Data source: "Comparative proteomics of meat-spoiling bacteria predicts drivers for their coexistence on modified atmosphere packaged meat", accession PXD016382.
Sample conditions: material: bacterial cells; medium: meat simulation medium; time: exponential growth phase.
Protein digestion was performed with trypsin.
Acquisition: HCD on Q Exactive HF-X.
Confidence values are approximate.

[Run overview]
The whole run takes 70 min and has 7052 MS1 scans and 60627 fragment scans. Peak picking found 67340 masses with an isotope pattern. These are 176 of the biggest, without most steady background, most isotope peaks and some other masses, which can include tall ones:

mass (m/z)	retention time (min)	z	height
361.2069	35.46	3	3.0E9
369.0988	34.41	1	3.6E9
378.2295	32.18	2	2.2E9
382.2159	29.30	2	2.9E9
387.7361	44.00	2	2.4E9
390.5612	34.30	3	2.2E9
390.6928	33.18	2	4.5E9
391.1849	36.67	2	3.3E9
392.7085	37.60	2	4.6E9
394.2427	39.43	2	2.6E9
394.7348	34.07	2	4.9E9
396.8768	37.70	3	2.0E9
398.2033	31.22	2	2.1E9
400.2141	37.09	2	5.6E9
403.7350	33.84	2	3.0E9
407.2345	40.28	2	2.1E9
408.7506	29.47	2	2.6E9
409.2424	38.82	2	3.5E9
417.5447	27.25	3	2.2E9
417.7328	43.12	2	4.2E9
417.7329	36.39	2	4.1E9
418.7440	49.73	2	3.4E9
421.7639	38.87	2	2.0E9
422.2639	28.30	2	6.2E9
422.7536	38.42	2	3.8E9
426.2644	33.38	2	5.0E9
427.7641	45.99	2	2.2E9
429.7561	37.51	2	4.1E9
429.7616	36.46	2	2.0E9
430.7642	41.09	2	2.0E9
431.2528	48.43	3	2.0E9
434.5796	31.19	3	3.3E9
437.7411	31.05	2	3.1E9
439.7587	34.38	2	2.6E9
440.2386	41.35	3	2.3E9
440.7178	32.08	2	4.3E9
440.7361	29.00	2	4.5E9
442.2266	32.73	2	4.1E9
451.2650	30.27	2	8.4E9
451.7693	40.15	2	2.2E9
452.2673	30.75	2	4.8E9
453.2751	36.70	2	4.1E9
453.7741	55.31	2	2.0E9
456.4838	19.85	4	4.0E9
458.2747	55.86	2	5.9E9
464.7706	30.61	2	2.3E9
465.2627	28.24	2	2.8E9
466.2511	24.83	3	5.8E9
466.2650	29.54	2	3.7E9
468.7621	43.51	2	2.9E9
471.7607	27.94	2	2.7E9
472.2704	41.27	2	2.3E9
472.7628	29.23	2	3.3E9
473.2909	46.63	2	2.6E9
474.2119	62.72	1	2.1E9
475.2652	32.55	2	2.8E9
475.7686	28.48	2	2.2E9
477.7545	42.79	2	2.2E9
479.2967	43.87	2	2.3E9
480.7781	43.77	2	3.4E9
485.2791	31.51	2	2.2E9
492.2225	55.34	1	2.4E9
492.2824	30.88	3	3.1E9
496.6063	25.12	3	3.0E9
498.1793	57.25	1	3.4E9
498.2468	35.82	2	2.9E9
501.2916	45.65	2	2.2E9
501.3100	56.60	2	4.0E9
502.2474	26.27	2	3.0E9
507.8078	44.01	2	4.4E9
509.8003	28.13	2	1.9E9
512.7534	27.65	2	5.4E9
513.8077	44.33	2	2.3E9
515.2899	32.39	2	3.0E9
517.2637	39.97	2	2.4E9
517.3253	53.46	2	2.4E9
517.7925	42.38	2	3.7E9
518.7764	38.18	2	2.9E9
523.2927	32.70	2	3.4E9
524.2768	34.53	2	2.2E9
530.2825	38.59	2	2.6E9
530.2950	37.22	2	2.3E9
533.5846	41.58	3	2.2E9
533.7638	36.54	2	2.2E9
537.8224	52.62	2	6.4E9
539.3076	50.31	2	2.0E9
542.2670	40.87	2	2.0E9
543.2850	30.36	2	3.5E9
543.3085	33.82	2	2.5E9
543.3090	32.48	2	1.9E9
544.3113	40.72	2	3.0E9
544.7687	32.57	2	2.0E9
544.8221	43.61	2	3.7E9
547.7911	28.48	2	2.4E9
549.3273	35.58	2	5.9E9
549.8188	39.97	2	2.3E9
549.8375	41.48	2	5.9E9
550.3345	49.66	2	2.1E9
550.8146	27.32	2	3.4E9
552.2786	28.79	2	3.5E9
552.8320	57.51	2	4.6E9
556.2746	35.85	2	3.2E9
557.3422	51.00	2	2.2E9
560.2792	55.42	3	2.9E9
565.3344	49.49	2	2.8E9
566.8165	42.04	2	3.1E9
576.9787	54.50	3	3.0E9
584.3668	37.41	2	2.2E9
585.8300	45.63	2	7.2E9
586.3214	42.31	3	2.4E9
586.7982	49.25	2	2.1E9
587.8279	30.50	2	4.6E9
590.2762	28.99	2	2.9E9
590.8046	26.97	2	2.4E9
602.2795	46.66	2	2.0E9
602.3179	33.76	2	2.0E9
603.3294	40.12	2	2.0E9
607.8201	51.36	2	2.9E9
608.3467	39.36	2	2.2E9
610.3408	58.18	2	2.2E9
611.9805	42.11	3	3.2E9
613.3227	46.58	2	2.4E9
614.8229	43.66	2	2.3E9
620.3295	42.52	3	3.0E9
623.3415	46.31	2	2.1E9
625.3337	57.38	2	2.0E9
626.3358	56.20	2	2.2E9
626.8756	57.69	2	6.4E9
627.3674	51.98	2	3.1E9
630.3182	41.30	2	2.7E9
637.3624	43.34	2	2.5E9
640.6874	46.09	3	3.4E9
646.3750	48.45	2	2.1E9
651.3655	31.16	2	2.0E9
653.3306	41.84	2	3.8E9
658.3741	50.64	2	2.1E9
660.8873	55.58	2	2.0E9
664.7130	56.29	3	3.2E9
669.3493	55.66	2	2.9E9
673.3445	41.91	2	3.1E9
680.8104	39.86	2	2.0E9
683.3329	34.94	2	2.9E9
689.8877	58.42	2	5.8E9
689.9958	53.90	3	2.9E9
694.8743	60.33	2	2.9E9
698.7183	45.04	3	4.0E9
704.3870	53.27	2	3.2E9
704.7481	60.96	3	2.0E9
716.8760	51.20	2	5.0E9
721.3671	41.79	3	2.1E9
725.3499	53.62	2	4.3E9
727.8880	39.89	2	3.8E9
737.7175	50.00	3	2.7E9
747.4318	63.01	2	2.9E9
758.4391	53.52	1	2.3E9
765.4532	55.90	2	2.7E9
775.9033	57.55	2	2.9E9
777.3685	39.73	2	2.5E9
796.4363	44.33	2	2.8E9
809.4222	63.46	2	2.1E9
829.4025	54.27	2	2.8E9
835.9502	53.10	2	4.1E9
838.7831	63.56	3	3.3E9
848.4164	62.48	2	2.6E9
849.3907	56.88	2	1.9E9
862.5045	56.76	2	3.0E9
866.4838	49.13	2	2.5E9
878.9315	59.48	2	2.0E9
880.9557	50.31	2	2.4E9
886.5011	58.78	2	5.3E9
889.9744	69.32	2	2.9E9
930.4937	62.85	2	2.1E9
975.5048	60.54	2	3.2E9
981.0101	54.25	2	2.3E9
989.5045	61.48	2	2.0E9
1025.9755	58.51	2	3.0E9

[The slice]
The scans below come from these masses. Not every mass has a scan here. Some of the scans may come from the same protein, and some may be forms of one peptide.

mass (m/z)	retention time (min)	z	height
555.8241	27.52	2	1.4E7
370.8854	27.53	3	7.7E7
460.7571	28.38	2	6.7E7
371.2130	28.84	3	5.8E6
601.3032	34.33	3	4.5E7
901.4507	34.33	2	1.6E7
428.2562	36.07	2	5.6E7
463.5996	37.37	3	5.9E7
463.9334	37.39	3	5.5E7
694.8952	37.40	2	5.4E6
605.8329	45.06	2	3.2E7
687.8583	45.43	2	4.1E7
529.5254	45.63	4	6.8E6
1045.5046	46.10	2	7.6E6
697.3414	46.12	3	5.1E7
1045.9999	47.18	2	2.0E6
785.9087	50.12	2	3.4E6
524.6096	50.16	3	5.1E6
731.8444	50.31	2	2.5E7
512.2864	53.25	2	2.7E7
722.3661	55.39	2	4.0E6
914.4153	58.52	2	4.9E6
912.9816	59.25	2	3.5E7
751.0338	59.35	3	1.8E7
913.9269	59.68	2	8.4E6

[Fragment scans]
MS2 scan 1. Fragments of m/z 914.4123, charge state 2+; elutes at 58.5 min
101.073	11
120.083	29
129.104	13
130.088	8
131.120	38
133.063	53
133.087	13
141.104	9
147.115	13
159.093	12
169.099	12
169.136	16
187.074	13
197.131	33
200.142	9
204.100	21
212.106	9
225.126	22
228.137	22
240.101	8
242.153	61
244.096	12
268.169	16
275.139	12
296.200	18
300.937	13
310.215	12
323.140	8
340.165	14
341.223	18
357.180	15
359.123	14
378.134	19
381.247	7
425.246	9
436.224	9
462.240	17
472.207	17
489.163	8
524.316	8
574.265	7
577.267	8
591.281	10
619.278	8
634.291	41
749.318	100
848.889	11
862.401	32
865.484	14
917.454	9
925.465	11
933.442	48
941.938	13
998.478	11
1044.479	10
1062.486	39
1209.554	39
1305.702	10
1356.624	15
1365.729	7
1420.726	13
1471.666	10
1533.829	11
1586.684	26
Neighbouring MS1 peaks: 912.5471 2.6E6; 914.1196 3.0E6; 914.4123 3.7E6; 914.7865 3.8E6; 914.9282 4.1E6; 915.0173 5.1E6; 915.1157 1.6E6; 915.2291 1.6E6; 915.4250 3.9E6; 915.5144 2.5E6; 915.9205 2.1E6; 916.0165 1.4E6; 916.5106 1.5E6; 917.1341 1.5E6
Peak annotations:
y1+	147.115
y3+	462.240
y4+	577.267
y5+	634.291
y6+	749.318
y7+	862.401
y8+	933.442
y9+	1062.486
y10+	1209.554
y11+	1356.624
y12+	1471.666
y13+	1586.684
b2+	242.153
b3+	357.180
b4+	472.207
b5+	619.278
y1-H2O+	129.104
y1-NH3+	130.088
y9-H2O+	1044.479
b2-NH3+	225.126
a5+	591.281
int. QD	244.096
int. QDD	359.123
int. DDF	378.134
immonium Q	101.073
immonium F	120.083
immonium W	159.093
Candidates, best first:
1) LQDDFFEAIN[+0.9840]GDWEK	0.90

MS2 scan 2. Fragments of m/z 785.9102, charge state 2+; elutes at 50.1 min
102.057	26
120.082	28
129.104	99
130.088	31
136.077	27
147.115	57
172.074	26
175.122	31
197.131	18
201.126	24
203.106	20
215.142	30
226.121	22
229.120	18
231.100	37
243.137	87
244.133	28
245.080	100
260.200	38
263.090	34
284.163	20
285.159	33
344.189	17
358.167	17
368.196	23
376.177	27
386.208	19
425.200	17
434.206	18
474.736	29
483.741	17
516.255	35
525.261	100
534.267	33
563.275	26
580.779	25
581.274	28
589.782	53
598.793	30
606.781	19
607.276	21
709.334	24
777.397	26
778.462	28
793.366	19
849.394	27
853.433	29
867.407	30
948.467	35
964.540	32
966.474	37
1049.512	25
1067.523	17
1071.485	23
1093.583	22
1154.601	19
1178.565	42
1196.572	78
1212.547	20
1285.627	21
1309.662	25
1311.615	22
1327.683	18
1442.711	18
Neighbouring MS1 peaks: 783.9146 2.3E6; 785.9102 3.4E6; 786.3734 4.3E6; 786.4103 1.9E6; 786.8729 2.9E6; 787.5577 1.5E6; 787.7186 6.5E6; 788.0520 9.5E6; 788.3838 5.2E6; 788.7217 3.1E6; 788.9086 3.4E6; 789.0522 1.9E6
Peak annotations:
y1+	147.115
y2+	260.200
y6+	778.462
y7+	964.540
y8+	1093.583
y10+	1327.683
y11+	1442.711
b2+	244.133
b5+	607.276
b6+	793.366
b9+	1212.547
b9++	606.781
b10+	1311.615
y1-H2O+	129.104
y1-NH3+	130.088
y10-H2O+	1309.662
b2-H2O+	226.121
precursor-NH3++	777.397
immonium E	102.057
immonium F	120.082
immonium Y	136.077
Candidates, best first:
1) KDSFEWYQQVIK	0.99
Probably co-isolated: EGGHTVGAGTVTEIED, charge 2, m/z 786.38; its peaks: y2+ 263.090, y3+ 376.177, b6+ 581.274, b8+ 709.334, b10+ 867.407, b11+ 966.474, b12+ 1067.523, b13+ 1196.572

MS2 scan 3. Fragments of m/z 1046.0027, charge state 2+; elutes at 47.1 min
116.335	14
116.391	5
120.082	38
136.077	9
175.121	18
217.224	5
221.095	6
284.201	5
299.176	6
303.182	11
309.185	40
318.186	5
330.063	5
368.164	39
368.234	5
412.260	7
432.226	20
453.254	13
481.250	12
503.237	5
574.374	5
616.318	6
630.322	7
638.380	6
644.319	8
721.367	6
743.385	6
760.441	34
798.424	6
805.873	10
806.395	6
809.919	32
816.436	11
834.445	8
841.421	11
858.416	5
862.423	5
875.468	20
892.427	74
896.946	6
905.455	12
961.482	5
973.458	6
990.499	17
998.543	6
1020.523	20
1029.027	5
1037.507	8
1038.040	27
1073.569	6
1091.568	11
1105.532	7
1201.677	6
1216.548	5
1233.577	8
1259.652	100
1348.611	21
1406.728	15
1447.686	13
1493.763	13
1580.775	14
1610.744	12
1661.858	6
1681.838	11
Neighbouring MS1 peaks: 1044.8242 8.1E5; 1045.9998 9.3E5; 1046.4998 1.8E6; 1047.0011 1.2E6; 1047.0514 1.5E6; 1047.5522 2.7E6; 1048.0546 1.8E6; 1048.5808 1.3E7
Peak annotations:
y1+	175.121
y5+	574.374
y7+	760.441
y8+	875.468
y9+	990.499
y10+	1105.532
y11+	1233.577
y12+	1348.611
y13+	1447.686
y14+	1610.744
y14++	805.873
y15++	862.423
b2+	221.095
b3+	368.164
b4+	481.250
b5+	644.319
b6+	743.385
b7+	858.416
y11-NH3+	1216.548
a4+	453.254
a5+	616.318
int. GFI	318.186
immonium F	120.082
immonium Y	136.077
Candidates, best first:
1) YGFIYVDQDDN[+0.9840]GEGTLKR	0.99

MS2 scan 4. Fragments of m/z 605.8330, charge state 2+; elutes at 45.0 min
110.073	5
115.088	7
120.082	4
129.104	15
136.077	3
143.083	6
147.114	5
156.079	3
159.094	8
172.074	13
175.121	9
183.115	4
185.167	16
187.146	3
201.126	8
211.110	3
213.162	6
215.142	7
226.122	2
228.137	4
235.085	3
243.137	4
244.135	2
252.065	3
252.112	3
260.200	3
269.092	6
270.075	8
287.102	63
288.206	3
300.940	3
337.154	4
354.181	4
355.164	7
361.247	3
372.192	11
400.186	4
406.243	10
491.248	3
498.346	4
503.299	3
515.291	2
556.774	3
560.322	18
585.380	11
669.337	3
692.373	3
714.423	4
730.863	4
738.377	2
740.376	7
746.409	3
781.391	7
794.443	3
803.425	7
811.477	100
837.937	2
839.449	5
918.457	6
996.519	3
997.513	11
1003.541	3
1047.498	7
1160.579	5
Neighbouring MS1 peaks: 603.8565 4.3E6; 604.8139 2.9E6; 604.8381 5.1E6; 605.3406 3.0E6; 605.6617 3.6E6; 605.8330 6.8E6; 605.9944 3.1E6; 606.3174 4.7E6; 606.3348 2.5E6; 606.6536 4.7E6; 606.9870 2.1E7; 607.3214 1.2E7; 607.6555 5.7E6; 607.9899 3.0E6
Peak annotations:
y1+	175.121
y2+	288.206
y4+	498.346
y5+	585.380
y6+	714.423
y7+	811.477
y7++	406.243
b2+	172.074
b3+	287.102
b4+	400.186
y7-NH3+	794.443
b3-H2O+	269.092
b3-NH3+	270.075
a4+	372.192
Candidates, best first:
1) GNDIPESPILR	0.99

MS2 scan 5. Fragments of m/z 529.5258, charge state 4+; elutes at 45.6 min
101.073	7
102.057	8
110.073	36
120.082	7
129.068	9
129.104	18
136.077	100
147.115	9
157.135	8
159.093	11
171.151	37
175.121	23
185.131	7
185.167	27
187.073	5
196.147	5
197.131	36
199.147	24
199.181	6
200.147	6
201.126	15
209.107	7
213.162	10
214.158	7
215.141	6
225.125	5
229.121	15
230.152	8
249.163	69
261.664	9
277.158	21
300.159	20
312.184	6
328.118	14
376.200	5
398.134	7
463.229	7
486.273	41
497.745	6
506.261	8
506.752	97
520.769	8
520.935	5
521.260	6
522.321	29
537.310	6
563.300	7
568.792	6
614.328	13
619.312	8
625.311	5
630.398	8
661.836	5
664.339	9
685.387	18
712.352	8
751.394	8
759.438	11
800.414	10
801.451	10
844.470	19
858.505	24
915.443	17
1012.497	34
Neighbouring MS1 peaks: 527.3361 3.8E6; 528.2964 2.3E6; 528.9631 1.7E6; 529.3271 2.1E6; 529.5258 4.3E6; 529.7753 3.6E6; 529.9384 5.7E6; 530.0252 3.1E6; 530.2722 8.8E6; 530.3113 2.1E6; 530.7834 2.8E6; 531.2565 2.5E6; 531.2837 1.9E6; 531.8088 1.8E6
Peak annotations:
y1+	175.121
y4+	486.273
y5+	614.328
y6+	751.394
y6++	376.200
y9++	568.792
y10++	661.836
y11++	712.352
y12+++	520.935
y15+++	625.311
b2-NH3+	225.125
b5-H2O+	537.310
a1+	101.073
a2+	214.158
immonium E	102.057
immonium H	110.073
immonium W	159.093
Candidates, best first:
1) QIEIAHTWAQWHQPVDR	0.99

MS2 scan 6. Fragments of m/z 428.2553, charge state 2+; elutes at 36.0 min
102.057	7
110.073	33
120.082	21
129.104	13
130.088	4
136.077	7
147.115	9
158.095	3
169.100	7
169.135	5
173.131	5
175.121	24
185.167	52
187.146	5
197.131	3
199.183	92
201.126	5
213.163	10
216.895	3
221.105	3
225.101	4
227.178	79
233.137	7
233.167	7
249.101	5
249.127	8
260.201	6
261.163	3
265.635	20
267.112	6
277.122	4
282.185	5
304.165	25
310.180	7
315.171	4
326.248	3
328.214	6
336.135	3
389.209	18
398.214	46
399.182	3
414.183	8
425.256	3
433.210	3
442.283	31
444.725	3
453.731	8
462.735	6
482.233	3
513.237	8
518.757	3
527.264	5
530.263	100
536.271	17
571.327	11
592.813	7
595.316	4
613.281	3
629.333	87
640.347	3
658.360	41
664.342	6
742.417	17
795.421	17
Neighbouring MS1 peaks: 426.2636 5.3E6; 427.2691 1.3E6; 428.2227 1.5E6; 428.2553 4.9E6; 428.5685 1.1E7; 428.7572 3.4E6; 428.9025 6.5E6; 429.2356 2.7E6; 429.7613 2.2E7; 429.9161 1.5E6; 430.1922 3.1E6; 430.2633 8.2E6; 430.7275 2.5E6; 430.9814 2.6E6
Peak annotations:
y1+	175.121
y2+	304.165
y3+	433.210
y4+	530.263
y4++	265.635
y5+	629.333
y5++	315.171
y6+	742.417
b2+	227.178
b3+	326.248
y1-NH3+	158.095
y4-NH3+	513.237
a2+	199.183
int. VP-CO	169.135
int. VP	197.131
immonium E	102.057
Candidates, best first:
1) IIVPEER	0.99
Probably co-isolated: VIFEHSEPAVR, charge 3, m/z 428.57; its peaks: b2+ 213.163, y4+ 442.283, y5+ 571.327, y6+ 658.360, y7+ 795.421

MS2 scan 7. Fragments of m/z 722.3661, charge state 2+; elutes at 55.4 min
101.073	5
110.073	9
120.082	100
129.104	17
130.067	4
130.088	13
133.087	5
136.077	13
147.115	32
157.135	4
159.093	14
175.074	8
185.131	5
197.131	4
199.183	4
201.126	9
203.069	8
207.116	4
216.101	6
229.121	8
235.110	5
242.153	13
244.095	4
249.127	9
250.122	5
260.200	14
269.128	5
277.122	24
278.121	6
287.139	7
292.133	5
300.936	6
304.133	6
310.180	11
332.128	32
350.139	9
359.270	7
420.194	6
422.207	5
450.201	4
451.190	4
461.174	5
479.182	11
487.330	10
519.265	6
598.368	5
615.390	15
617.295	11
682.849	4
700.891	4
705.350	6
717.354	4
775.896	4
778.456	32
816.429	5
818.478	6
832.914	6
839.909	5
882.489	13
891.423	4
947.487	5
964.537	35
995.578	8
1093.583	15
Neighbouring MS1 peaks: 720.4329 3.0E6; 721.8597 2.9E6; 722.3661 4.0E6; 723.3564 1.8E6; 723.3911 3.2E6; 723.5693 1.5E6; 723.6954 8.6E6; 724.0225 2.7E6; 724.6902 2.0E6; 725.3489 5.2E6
Peak annotations:
y1+	147.115
y2+	260.200
y3+	359.270
y4+	487.330
y5+	615.390
y6+	778.456
y7+	964.537
y8+	1093.583
b2+	203.069
b3+	350.139
b4+	479.182
y1-H2O+	129.104
y1-NH3+	130.088
y5-NH3+	598.368
b3-H2O+	332.128
b4-H2O+	461.174
a2+	175.074
a4+	451.190
int. SF-CO	207.116
int. SF	235.110
int. FE-CO	249.127
int. FE	277.122
int. YQ	292.133
int. YQQ	420.194
int. YQQV	519.265
immonium Q	101.073
immonium F	120.082
immonium Y	136.077
immonium W	159.093
Candidates, best first:
1) DSFEWYQQVIK with an M+1 precursor	0.99

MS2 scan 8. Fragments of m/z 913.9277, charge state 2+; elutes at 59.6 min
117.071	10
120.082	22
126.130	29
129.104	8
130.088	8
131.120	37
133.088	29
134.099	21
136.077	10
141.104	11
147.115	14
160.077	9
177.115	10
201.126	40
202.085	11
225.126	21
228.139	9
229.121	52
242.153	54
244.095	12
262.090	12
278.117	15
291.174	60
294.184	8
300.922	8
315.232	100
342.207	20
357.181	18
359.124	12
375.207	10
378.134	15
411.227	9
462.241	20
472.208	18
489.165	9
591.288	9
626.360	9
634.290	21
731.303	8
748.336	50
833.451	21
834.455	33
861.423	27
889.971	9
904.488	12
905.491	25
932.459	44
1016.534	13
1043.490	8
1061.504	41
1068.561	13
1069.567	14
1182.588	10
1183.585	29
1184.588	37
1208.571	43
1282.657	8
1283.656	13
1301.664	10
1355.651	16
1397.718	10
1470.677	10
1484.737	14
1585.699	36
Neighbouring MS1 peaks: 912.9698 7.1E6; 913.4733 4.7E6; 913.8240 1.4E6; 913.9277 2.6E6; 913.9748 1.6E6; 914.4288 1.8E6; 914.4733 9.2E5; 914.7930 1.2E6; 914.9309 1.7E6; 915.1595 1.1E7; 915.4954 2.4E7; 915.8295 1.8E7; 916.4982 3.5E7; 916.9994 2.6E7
Against scan 1, this peptide measures about 0.97 Da lighter. Recurring here: that scan's b2+, b3+, b4+, y1+, y3+ and y5+. Moved by the same mass: that scan's y6+ to 748.336, y7+ to 861.423, y8+ to 932.459, y9+ to 1061.504, y10+ to 1208.571.
Peak annotations:
y1+	147.115
y3+	462.241
y5+	634.290
y6+	748.336
y7+	861.423
y8+	932.459
y9+	1061.504
y10+	1208.571
y11+	1355.651
y12+	1470.677
y13+	1585.699
b2+	242.153
b3+	357.181
b4+	472.208
y1-H2O+	129.104
y1-NH3+	130.088
y6-NH3+	731.303
y9-H2O+	1043.490
b2-NH3+	225.126
int. QDD	359.124
int. DDF	378.134
immonium F	120.082
Candidates, best first:
1) LQDDFFEAINGDWEK	0.99
Probably co-isolated: DILSNVDYAPIEAEFK, charge 2, m/z 912.47; its peaks: b2+ 229.121, y2+ 294.184, b3+ 342.207, y7+ 833.451, y8+ 904.488, y10+ 1182.588

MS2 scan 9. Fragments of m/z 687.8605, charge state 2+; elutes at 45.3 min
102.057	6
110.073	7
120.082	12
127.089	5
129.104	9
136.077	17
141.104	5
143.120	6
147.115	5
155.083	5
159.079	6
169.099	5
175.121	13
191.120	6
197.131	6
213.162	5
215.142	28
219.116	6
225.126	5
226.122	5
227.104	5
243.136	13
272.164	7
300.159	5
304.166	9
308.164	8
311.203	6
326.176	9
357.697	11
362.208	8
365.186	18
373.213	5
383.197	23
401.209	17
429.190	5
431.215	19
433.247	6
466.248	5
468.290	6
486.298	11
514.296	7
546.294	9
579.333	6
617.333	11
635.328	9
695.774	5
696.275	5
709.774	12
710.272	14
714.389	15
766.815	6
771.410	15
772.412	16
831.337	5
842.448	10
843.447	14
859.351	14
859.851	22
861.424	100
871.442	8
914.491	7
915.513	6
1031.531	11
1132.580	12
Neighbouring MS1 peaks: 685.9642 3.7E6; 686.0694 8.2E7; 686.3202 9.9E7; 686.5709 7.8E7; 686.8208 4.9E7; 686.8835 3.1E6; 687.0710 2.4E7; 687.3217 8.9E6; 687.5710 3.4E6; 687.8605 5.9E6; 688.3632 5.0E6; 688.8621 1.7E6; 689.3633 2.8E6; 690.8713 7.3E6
Peak annotations:
y1+	147.115
y3+	362.208
y4+	433.247
y6+	635.328
y8+	861.424
y8++	431.215
y10+	1031.531
y11+	1132.580
b2+	243.136
b4+	401.209
b5+	514.296
y1-H2O+	129.104
b2-H2O+	225.126
b3-H2O+	326.176
b4-H2O+	383.197
a1+	102.057
a2+	215.142
a4+	373.213
a5+	486.298
int. LTG	272.164
Candidates, best first:
1) ELTGLPEAMASQK	0.99

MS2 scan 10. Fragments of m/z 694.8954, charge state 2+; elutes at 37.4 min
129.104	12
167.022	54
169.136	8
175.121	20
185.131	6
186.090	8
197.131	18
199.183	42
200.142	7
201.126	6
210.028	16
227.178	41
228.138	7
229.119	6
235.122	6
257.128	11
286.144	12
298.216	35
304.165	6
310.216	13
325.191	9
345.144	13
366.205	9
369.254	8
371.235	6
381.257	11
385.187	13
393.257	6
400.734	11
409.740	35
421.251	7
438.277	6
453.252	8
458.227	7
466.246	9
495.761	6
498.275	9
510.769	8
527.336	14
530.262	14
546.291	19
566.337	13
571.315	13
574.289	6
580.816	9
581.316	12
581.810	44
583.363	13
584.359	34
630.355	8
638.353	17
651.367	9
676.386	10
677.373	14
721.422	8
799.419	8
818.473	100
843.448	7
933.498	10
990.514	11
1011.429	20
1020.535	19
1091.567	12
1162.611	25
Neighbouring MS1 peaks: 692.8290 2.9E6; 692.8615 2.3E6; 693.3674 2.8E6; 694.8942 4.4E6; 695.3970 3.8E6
Peak annotations:
y1+	175.121
y5+	527.336
y6+	584.359
y7+	721.422
y8+	818.473
y8++	409.740
y9+	933.498
y10+	1020.535
y10++	510.769
y11+	1091.567
y11++	546.291
y12+	1162.611
y12++	581.810
y13++	638.353
b2+	227.178
b3+	298.216
b4+	369.254
b6+	571.315
b5-H2O+	438.277
a2+	199.183
int. LA	185.131
int. PH	235.122
int. AASD	345.144
Candidates, best first:
1) LLAASDPHGPAALR	0.99
Probably co-isolated: VEGIFNAKPEER, charge 2, m/z 694.87; its peaks: b2+ 229.119, b3+ 286.144, y2+ 304.165, y4+ 530.262, y7+ 843.448, y8+ 990.514

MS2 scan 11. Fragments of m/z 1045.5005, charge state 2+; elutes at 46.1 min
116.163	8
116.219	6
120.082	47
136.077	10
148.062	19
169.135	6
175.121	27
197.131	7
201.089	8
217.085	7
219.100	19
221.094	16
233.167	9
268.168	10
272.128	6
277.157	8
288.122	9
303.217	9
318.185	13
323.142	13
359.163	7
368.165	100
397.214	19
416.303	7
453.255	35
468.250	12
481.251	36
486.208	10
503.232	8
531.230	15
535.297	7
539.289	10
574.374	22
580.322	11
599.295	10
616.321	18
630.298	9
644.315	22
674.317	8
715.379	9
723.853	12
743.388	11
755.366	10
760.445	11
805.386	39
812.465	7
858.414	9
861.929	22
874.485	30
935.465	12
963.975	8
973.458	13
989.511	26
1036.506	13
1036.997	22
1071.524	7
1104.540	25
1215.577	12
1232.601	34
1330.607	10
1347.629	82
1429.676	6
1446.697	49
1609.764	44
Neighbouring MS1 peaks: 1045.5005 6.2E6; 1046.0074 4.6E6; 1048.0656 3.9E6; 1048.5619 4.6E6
Relative to scan 3, the neutral mass is about 1.00 Da lighter. Shared peaks include that scan's b3+, b4+, b5+, b6+, b7+, y1+, y5+ and y7+. Moved by the same mass: that scan's y9+ to 989.511, y10+ to 1104.540, y12+ to 1347.629, y13+ to 1446.697, y14+ to 1609.764.
Peak annotations:
y1+	175.121
y2+	303.217
y3+	416.303
y5+	574.374
y7+	760.445
y8+	874.485
y9+	989.511
y10+	1104.540
y11+	1232.601
y12+	1347.629
y12++	674.317
y13+	1446.697
y13++	723.853
y14+	1609.764
y14++	805.386
y15++	861.929
y16++	935.465
y17++	963.975
b2+	221.094
b3+	368.165
b4+	481.251
b5+	644.315
b6+	743.388
b7+	858.414
y11-NH3+	1215.577
y12-NH3+	1330.607
y13-NH3+	1429.676
a4+	453.255
a5+	616.321
precursor-H2O++	1036.506
precursor-NH3++	1036.997
int. IY	277.157
int. EGT	288.122
int. GFI	318.185
immonium F	120.082
immonium Y	136.077
Candidates, best first:
1) YGFIYVDQDDNGEGTLKR	0.90

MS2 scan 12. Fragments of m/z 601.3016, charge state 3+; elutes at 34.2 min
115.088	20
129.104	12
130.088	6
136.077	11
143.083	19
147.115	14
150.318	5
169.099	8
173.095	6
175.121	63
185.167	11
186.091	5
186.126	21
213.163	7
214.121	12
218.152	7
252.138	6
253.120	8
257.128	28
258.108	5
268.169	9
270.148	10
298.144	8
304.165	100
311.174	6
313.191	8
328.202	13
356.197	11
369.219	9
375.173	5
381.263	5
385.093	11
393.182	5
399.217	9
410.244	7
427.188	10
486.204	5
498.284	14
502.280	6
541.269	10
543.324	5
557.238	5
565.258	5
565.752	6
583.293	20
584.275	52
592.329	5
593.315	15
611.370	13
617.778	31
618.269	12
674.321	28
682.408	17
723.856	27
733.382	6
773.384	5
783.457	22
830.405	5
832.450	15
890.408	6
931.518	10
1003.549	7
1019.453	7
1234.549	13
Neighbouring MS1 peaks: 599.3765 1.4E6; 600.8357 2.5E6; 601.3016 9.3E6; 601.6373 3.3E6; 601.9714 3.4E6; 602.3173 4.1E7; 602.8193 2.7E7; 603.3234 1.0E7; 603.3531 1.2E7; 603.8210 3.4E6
Peak annotations:
y1+	147.115
y2+	218.152
y7+	890.408
y8+	1019.453
y10+	1234.549
y10++	617.778
y11++	674.321
y12++	723.856
y13++	773.384
y14++	830.405
b2+	143.083
b3+	257.128
b4+	356.197
y1-H2O+	129.104
y1-NH3+	130.088
y9-H2O++	565.258
y9-NH3++	565.752
a2+	115.088
a4+	328.202
int. NVV	313.191
immonium Y	136.077
Candidates, best first:
1) AANVVLSQEENHEYAK	0.99

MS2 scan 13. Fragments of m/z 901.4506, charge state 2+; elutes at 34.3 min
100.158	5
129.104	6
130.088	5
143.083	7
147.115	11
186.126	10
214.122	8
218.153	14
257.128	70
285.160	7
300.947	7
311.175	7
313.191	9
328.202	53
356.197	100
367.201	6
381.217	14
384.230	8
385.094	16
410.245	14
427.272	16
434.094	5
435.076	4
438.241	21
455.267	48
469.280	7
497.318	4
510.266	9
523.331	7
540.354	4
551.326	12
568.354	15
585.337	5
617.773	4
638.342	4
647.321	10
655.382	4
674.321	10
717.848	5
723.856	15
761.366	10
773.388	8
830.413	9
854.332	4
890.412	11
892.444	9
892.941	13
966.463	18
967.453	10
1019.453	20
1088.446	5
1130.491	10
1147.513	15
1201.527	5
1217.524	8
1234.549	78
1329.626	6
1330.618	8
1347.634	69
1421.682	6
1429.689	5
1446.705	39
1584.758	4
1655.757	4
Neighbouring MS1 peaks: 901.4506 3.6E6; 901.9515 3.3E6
Same neutral mass as scan 12, in a different charge state and at about the same time. Recurring here: that scan's y7+, y8+, y10+, y10++, y11++, y12++, y13++ and y14++.
Peak annotations:
y1+	147.115
y2+	218.153
y3+	381.217
y4+	510.266
y5+	647.321
y6+	761.366
y7+	890.412
y8+	1019.453
y9+	1147.513
y10+	1234.549
y10++	617.773
y11+	1347.634
y11++	674.321
y12+	1446.705
y12++	723.856
y13++	773.388
y14++	830.413
b2+	143.083
b3+	257.128
b4+	356.197
b5+	455.267
b6+	568.354
b7+	655.382
b13+	1421.682
b14+	1584.758
y1-H2O+	129.104
y1-NH3+	130.088
y9-NH3+	1130.491
y10-NH3+	1217.524
y11-H2O+	1329.626
y11-NH3+	1330.618
y12-NH3+	1429.689
b5-NH3+	438.241
b6-NH3+	551.326
a4+	328.202
a5+	427.272
a6+	540.354
precursor-H2O++	892.444
precursor-NH3++	892.941
int. NV-CO	186.126
int. NV	214.122
int. ANV	285.160
int. NVV	313.191
int. ANVV	384.230
Candidates, best first:
1) AANVVLSQEENHEYAK	0.99

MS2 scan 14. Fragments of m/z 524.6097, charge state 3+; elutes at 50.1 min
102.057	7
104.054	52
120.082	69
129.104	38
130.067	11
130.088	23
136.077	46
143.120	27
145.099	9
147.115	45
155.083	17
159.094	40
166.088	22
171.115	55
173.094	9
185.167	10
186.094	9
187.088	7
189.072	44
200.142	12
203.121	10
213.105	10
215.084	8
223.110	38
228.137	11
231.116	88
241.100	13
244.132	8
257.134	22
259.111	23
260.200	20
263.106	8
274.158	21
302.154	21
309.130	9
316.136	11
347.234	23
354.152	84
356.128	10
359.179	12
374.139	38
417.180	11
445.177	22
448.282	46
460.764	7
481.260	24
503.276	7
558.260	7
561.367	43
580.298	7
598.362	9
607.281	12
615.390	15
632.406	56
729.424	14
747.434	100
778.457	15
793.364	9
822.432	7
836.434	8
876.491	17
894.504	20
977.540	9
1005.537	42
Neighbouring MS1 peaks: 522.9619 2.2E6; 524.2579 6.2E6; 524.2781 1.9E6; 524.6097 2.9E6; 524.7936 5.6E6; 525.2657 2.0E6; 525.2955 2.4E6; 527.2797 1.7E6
Peak annotations:
y1+	147.115
y2+	260.200
y5+	615.390
y6+	778.457
b2+	244.132
b3++	166.088
b5+	607.281
b6+	793.364
y1-H2O+	129.104
y1-NH3+	130.088
y5-NH3+	598.362
immonium E	102.057
immonium F	120.082
immonium Y	136.077
immonium W	159.094
Candidates, best first:
1) KDSFEWYQQVIK with an M+1 precursor	0.90

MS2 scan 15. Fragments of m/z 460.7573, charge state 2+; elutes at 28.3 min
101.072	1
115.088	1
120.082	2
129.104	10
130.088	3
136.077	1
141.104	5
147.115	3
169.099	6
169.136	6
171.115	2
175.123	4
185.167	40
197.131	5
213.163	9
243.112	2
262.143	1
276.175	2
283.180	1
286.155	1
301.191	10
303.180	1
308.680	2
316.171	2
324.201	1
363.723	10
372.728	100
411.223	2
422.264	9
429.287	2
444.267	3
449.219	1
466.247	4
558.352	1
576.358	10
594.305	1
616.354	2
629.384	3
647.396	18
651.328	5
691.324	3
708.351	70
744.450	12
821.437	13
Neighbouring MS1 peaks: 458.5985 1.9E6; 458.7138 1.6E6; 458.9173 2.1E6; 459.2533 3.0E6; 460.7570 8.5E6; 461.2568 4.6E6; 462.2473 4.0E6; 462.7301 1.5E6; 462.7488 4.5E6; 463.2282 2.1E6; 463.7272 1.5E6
Peak annotations:
y1+	175.123
y2+	303.180
y3+	466.247
y4+	594.305
y5+	651.328
y6+	708.351
y7+	821.437
y7++	411.223
b2+	213.163
y2-NH3+	286.155
y3-NH3+	449.219
y6-NH3+	691.324
a2+	185.167
int. GGQ	243.112
immonium Q	101.072
immonium Y	136.077
Candidates, best first:
1) VLGGQYQR	0.99

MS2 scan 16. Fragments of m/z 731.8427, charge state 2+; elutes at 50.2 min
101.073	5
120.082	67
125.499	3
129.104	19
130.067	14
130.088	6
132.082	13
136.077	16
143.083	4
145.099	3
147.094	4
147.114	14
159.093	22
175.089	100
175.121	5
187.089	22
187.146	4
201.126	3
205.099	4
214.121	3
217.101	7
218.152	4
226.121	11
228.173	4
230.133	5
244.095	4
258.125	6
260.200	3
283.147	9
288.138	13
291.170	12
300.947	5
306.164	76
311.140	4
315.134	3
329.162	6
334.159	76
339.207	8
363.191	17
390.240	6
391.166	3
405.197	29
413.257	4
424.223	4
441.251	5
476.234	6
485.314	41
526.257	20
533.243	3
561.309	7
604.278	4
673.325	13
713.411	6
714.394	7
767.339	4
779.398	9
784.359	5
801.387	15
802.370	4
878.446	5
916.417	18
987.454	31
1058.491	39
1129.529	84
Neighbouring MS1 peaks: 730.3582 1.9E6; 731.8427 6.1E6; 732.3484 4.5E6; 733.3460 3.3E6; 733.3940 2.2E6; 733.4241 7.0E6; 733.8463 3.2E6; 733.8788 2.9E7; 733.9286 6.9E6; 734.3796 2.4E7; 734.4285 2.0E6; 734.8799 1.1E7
Peak annotations:
y1+	147.114
y3+	363.191
y4+	526.257
y5+	673.325
y6+	801.387
y7+	916.417
y8+	987.454
y9+	1058.491
y10+	1129.529
b2+	334.159
b3+	405.197
b4+	476.234
y1-H2O+	129.104
y1-NH3+	130.088
y6-NH3+	784.359
a2+	306.164
int. AA	143.083
int. AAA	214.121
int. WA-CO	230.133
int. DQ	244.095
int. WA	258.125
int. FY-CO	283.147
int. FY	311.140
int. ADQ	315.134
int. WAA	329.162
int. DQF	391.166
immonium Q	101.073
immonium F	120.082
immonium Y	136.077
immonium W	159.093
Candidates, best first:
1) FWAAADQFYSEK	0.99

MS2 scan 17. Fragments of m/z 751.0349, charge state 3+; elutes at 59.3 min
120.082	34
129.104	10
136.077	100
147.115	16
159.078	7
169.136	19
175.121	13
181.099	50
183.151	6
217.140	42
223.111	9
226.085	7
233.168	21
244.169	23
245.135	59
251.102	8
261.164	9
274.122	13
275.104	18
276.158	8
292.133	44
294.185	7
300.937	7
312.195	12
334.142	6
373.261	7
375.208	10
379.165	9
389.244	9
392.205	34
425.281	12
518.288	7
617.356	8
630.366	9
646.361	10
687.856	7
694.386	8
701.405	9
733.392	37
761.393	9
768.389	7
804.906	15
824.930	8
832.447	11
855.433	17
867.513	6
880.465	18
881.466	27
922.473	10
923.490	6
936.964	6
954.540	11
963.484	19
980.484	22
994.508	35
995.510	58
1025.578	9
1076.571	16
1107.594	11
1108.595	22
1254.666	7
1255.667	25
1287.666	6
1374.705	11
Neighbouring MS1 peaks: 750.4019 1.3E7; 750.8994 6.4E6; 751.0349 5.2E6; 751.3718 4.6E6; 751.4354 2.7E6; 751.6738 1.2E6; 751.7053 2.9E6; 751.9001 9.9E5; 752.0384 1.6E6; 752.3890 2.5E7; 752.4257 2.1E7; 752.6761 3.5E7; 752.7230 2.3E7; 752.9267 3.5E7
Peak annotations:
y1+	147.115
y2+	276.158
y3+	389.244
y4+	518.288
y5+	617.356
y8+	954.540
y9+	1025.578
y11+	1287.666
y12+	1374.705
y12++	687.856
y13++	761.393
y14++	804.906
y15++	855.433
y16++	936.964
y17++	980.484
b2+	292.133
b3+	379.165
y1-H2O+	129.104
b2-H2O+	274.122
b2-NH3+	275.104
int. DFA	334.142
immonium F	120.082
immonium Y	136.077
Candidates, best first:
1) YQSYTSFSDFASHIVELEK	0.99
Probably co-isolated: IMFINFSSADVVR, charge 2, m/z 749.90; its peaks: y1+ 175.121, b2+ 245.135, y3+ 373.261, b3+ 392.205, y6+ 646.361, y7+ 733.392, y8+ 880.465, y9+ 994.508, y10+ 1107.594, y11+ 1254.666

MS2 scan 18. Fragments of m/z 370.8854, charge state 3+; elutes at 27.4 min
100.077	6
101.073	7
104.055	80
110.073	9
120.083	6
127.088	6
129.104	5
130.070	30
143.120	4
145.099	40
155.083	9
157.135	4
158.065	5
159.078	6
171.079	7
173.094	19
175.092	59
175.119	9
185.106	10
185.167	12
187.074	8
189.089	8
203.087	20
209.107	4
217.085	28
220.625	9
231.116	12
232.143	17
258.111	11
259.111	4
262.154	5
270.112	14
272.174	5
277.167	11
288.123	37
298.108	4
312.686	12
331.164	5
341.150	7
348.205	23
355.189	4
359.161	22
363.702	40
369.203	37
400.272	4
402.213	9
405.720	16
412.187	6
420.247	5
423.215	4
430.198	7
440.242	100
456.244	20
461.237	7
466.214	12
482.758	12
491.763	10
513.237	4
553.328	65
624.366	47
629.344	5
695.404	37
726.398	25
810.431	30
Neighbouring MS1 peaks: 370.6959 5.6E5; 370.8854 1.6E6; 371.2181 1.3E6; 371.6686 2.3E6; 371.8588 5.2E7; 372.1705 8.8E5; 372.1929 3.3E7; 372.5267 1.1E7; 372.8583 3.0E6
Peak annotations:
y1+	175.119
y2+	272.174
y3+	400.272
y5+	629.344
y6+	726.398
y6++	363.702
y7++	420.247
b2+	173.094
y6-NH3++	355.189
b2-H2O+	155.083
a2+	145.099
Candidates, best first:
1) TAVIPNDKPR	0.90

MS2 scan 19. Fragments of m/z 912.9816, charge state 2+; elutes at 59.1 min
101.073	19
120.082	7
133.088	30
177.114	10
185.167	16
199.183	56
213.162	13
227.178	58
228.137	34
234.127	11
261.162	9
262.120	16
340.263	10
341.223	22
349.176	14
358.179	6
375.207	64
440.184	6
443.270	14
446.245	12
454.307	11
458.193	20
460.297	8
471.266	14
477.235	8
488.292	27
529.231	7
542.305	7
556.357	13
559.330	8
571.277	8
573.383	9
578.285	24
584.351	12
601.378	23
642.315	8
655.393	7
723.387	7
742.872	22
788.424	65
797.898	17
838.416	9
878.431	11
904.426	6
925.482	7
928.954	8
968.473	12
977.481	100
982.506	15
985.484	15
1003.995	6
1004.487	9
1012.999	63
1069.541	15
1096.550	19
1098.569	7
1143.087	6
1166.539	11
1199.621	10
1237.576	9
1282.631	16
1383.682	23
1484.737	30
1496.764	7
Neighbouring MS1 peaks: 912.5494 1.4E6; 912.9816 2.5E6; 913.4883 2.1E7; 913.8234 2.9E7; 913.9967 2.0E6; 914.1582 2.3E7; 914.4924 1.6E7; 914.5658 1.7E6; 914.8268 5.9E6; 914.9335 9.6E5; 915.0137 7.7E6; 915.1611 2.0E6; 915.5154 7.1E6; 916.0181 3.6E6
Peak annotations:
y6+	723.387
y7+	838.416
y8+	985.484
y9+	1098.569
y10+	1199.621
y13+	1484.737
y13++	742.872
b2+	213.162
b3+	341.223
y14-H2O++	797.898
a2+	185.167
immonium Q	101.073
immonium F	120.082
Candidates, best first:
1) IVQPGMTLFDTATQFR	0.90

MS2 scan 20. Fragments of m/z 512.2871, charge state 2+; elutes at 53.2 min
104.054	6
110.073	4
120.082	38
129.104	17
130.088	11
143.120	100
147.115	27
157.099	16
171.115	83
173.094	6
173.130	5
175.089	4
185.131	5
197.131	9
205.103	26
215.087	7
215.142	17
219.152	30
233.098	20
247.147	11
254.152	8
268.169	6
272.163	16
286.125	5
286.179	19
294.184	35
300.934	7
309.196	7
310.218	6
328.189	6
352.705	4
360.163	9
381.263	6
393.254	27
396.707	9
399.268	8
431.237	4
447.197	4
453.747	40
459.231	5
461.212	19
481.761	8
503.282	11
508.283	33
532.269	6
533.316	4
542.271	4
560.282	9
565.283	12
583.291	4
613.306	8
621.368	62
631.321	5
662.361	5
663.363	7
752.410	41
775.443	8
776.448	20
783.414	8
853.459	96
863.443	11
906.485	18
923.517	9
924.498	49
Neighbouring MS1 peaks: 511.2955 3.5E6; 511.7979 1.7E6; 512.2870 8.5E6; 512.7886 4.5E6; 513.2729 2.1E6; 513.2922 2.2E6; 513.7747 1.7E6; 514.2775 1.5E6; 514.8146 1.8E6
Peak annotations:
y1+	147.115
y2+	294.184
y3+	393.254
y4+	508.283
y5+	621.368
y6+	752.410
y7+	853.459
y8+	924.498
b2+	171.115
b3+	272.163
b6+	631.321
y1-H2O+	129.104
y1-NH3+	130.088
y8-H2O+	906.485
y8-H2O++	453.747
b3-H2O+	254.152
b6-H2O+	613.306
a2+	143.120
precursor-H2O++	503.282
int. AT	173.094
int. TM-CO	205.103
int. TM-H2O	215.087
int. VF-CO	219.152
int. TM	233.098
int. VF	247.147
int. IDV	328.189
int. MID	360.163
int. MIDV	459.231
int. TMID	461.212
immonium M	104.054
immonium F	120.082
Candidates, best first:
1) VATMIDVFK	0.99

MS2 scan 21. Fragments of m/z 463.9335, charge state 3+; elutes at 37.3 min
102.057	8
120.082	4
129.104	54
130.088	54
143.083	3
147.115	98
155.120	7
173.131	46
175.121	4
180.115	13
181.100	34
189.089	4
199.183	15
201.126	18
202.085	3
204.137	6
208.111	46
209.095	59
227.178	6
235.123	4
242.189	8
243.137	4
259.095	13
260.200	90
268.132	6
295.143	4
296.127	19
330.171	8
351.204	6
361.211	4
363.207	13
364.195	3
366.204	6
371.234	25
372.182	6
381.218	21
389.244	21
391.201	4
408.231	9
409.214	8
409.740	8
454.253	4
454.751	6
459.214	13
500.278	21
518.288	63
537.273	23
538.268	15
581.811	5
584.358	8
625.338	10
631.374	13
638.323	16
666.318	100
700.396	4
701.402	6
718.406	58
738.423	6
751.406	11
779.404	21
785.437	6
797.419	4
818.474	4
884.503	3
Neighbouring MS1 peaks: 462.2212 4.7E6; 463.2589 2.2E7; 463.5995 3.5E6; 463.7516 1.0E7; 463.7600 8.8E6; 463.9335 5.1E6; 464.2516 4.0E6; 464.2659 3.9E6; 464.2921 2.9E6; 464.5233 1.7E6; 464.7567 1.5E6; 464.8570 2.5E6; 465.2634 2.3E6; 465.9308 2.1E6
Peak annotations:
y1+	175.121
y6+	584.358
y7++	361.211
y8+	818.474
y8++	409.740
y12++	581.811
b2+	227.178
a2+	199.183
Candidates, best first:
1) LLAASDPHGPAALR with an M+1 precursor	0.45

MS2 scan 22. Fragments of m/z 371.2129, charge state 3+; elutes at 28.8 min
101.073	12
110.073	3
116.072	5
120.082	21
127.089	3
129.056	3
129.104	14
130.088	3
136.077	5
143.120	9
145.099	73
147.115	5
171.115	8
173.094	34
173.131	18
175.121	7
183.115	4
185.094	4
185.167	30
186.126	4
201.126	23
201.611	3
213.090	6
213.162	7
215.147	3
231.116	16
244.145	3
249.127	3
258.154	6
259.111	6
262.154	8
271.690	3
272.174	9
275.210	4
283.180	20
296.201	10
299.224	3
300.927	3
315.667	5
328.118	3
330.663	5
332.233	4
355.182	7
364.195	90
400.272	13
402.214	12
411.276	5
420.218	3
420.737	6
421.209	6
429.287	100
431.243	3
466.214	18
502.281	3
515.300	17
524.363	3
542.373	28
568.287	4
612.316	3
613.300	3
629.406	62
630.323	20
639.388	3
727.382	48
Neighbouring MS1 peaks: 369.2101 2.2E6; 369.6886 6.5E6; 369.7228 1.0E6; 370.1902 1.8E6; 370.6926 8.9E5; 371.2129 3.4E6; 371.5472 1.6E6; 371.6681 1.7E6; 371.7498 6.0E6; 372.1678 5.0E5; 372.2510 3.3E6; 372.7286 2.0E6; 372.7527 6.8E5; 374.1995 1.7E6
Against scan 18, this peptide measures about 0.98 Da heavier. Recurring here: that scan's b2+, y1+, y2+ and y3+. Moved by the same mass, divided by the ion's charge: scan 18's y5+ to 630.323, y6+ to 727.382, y6++ to 364.195, y7++ to 420.737.
Peak annotations:
y1+	175.121
y2+	272.174
y3+	400.272
y4+	515.300
y4++	258.154
y5+	630.323
y5++	315.667
y6+	727.382
y6++	364.195
y7++	420.737
b2+	173.094
y5-H2O+	612.316
y5-NH3+	613.300
a2+	145.099
int. PN[+0.9840]D	328.118
Candidates, best first:
1) TAVIPN[+0.9840]DKPR	0.99

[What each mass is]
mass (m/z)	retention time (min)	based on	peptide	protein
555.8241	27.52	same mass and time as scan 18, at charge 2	TAVIPNDKPR	Endopeptidase (A0ABS7V128)
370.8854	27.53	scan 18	TAVIPNDKPR	Endopeptidase (A0ABS7V128)
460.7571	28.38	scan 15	VLGGQYQR	Endopeptidase (A0ABS7V128)
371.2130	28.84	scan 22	TAVIPN[+0.9840]DKPR	Endopeptidase (A0ABS7V128)
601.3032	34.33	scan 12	AANVVLSQEENHEYAK	Endopeptidase (A0ABS7V128)
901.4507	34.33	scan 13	AANVVLSQEENHEYAK	Endopeptidase (A0ABS7V128)
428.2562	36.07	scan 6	IIVPEER	Endopeptidase (A0ABS7V128)
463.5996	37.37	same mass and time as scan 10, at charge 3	LLAASDPHGPAALR	Endopeptidase (A0ABS7V128)
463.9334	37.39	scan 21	LLAASDPHGPAALR with an M+1 precursor (only a guess)	Endopeptidase (A0ABS7V128), if the peptide is right
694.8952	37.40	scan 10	LLAASDPHGPAALR	Endopeptidase (A0ABS7V128)
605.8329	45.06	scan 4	GNDIPESPILR	Endopeptidase (A0ABS7V128)
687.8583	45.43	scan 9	ELTGLPEAMASQK	Endopeptidase (A0ABS7V128)
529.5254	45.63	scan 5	QIEIAHTWAQWHQPVDR	a variant or close relative of Endopeptidase (A0ABS7V128)
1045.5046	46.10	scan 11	YGFIYVDQDDNGEGTLKR	Glycoside hydrolase family 1 protein (A0ABS7V1M9)
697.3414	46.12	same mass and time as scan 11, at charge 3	YGFIYVDQDDNGEGTLKR	Glycoside hydrolase family 1 protein (A0ABS7V1M9)
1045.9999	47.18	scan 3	YGFIYVDQDDN[+0.9840]GEGTLKR	Glycoside hydrolase family 1 protein (A0ABS7V1M9)
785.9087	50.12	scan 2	KDSFEWYQQVIK	Glycoside hydrolase family 1 protein (A0ABS7V1M9)
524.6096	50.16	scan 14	KDSFEWYQQVIK with an M+1 precursor	Glycoside hydrolase family 1 protein (A0ABS7V1M9)
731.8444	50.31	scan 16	FWAAADQFYSEK	Endopeptidase (A0ABS7V128)
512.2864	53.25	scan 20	VATMIDVFK	Endopeptidase (A0ABS7V128)
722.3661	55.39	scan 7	DSFEWYQQVIK with an M+1 precursor	Glycoside hydrolase family 1 protein (A0ABS7V1M9)
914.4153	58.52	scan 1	LQDDFFEAIN[+0.9840]GDWEK	Endopeptidase (A0ABS7V128)
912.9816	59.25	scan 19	IVQPGMTLFDTATQFR	Endopeptidase (A0ABS7V128)
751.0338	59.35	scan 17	YQSYTSFSDFASHIVELEK	Endopeptidase (A0ABS7V128)
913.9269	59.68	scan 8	LQDDFFEAINGDWEK	Endopeptidase (A0ABS7V128)

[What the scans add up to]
- Scans 1, 4, 5, 6, 8, 9, 10, 12, 13, 15, 16, 17, 18, 19, 20 and 22: 13 peptides of Endopeptidase (KIJ07_01310, A0ABS7V128) or of its close relatives. Scan 21 may belong here too.
- Scans 2, 3, 7, 11 and 14: 3 peptides of Glycoside hydrolase family 1 protein (KIJ07_00780, A0ABS7V1M9). These scans cover residues 447-464 and 467-478 of its 484 residues.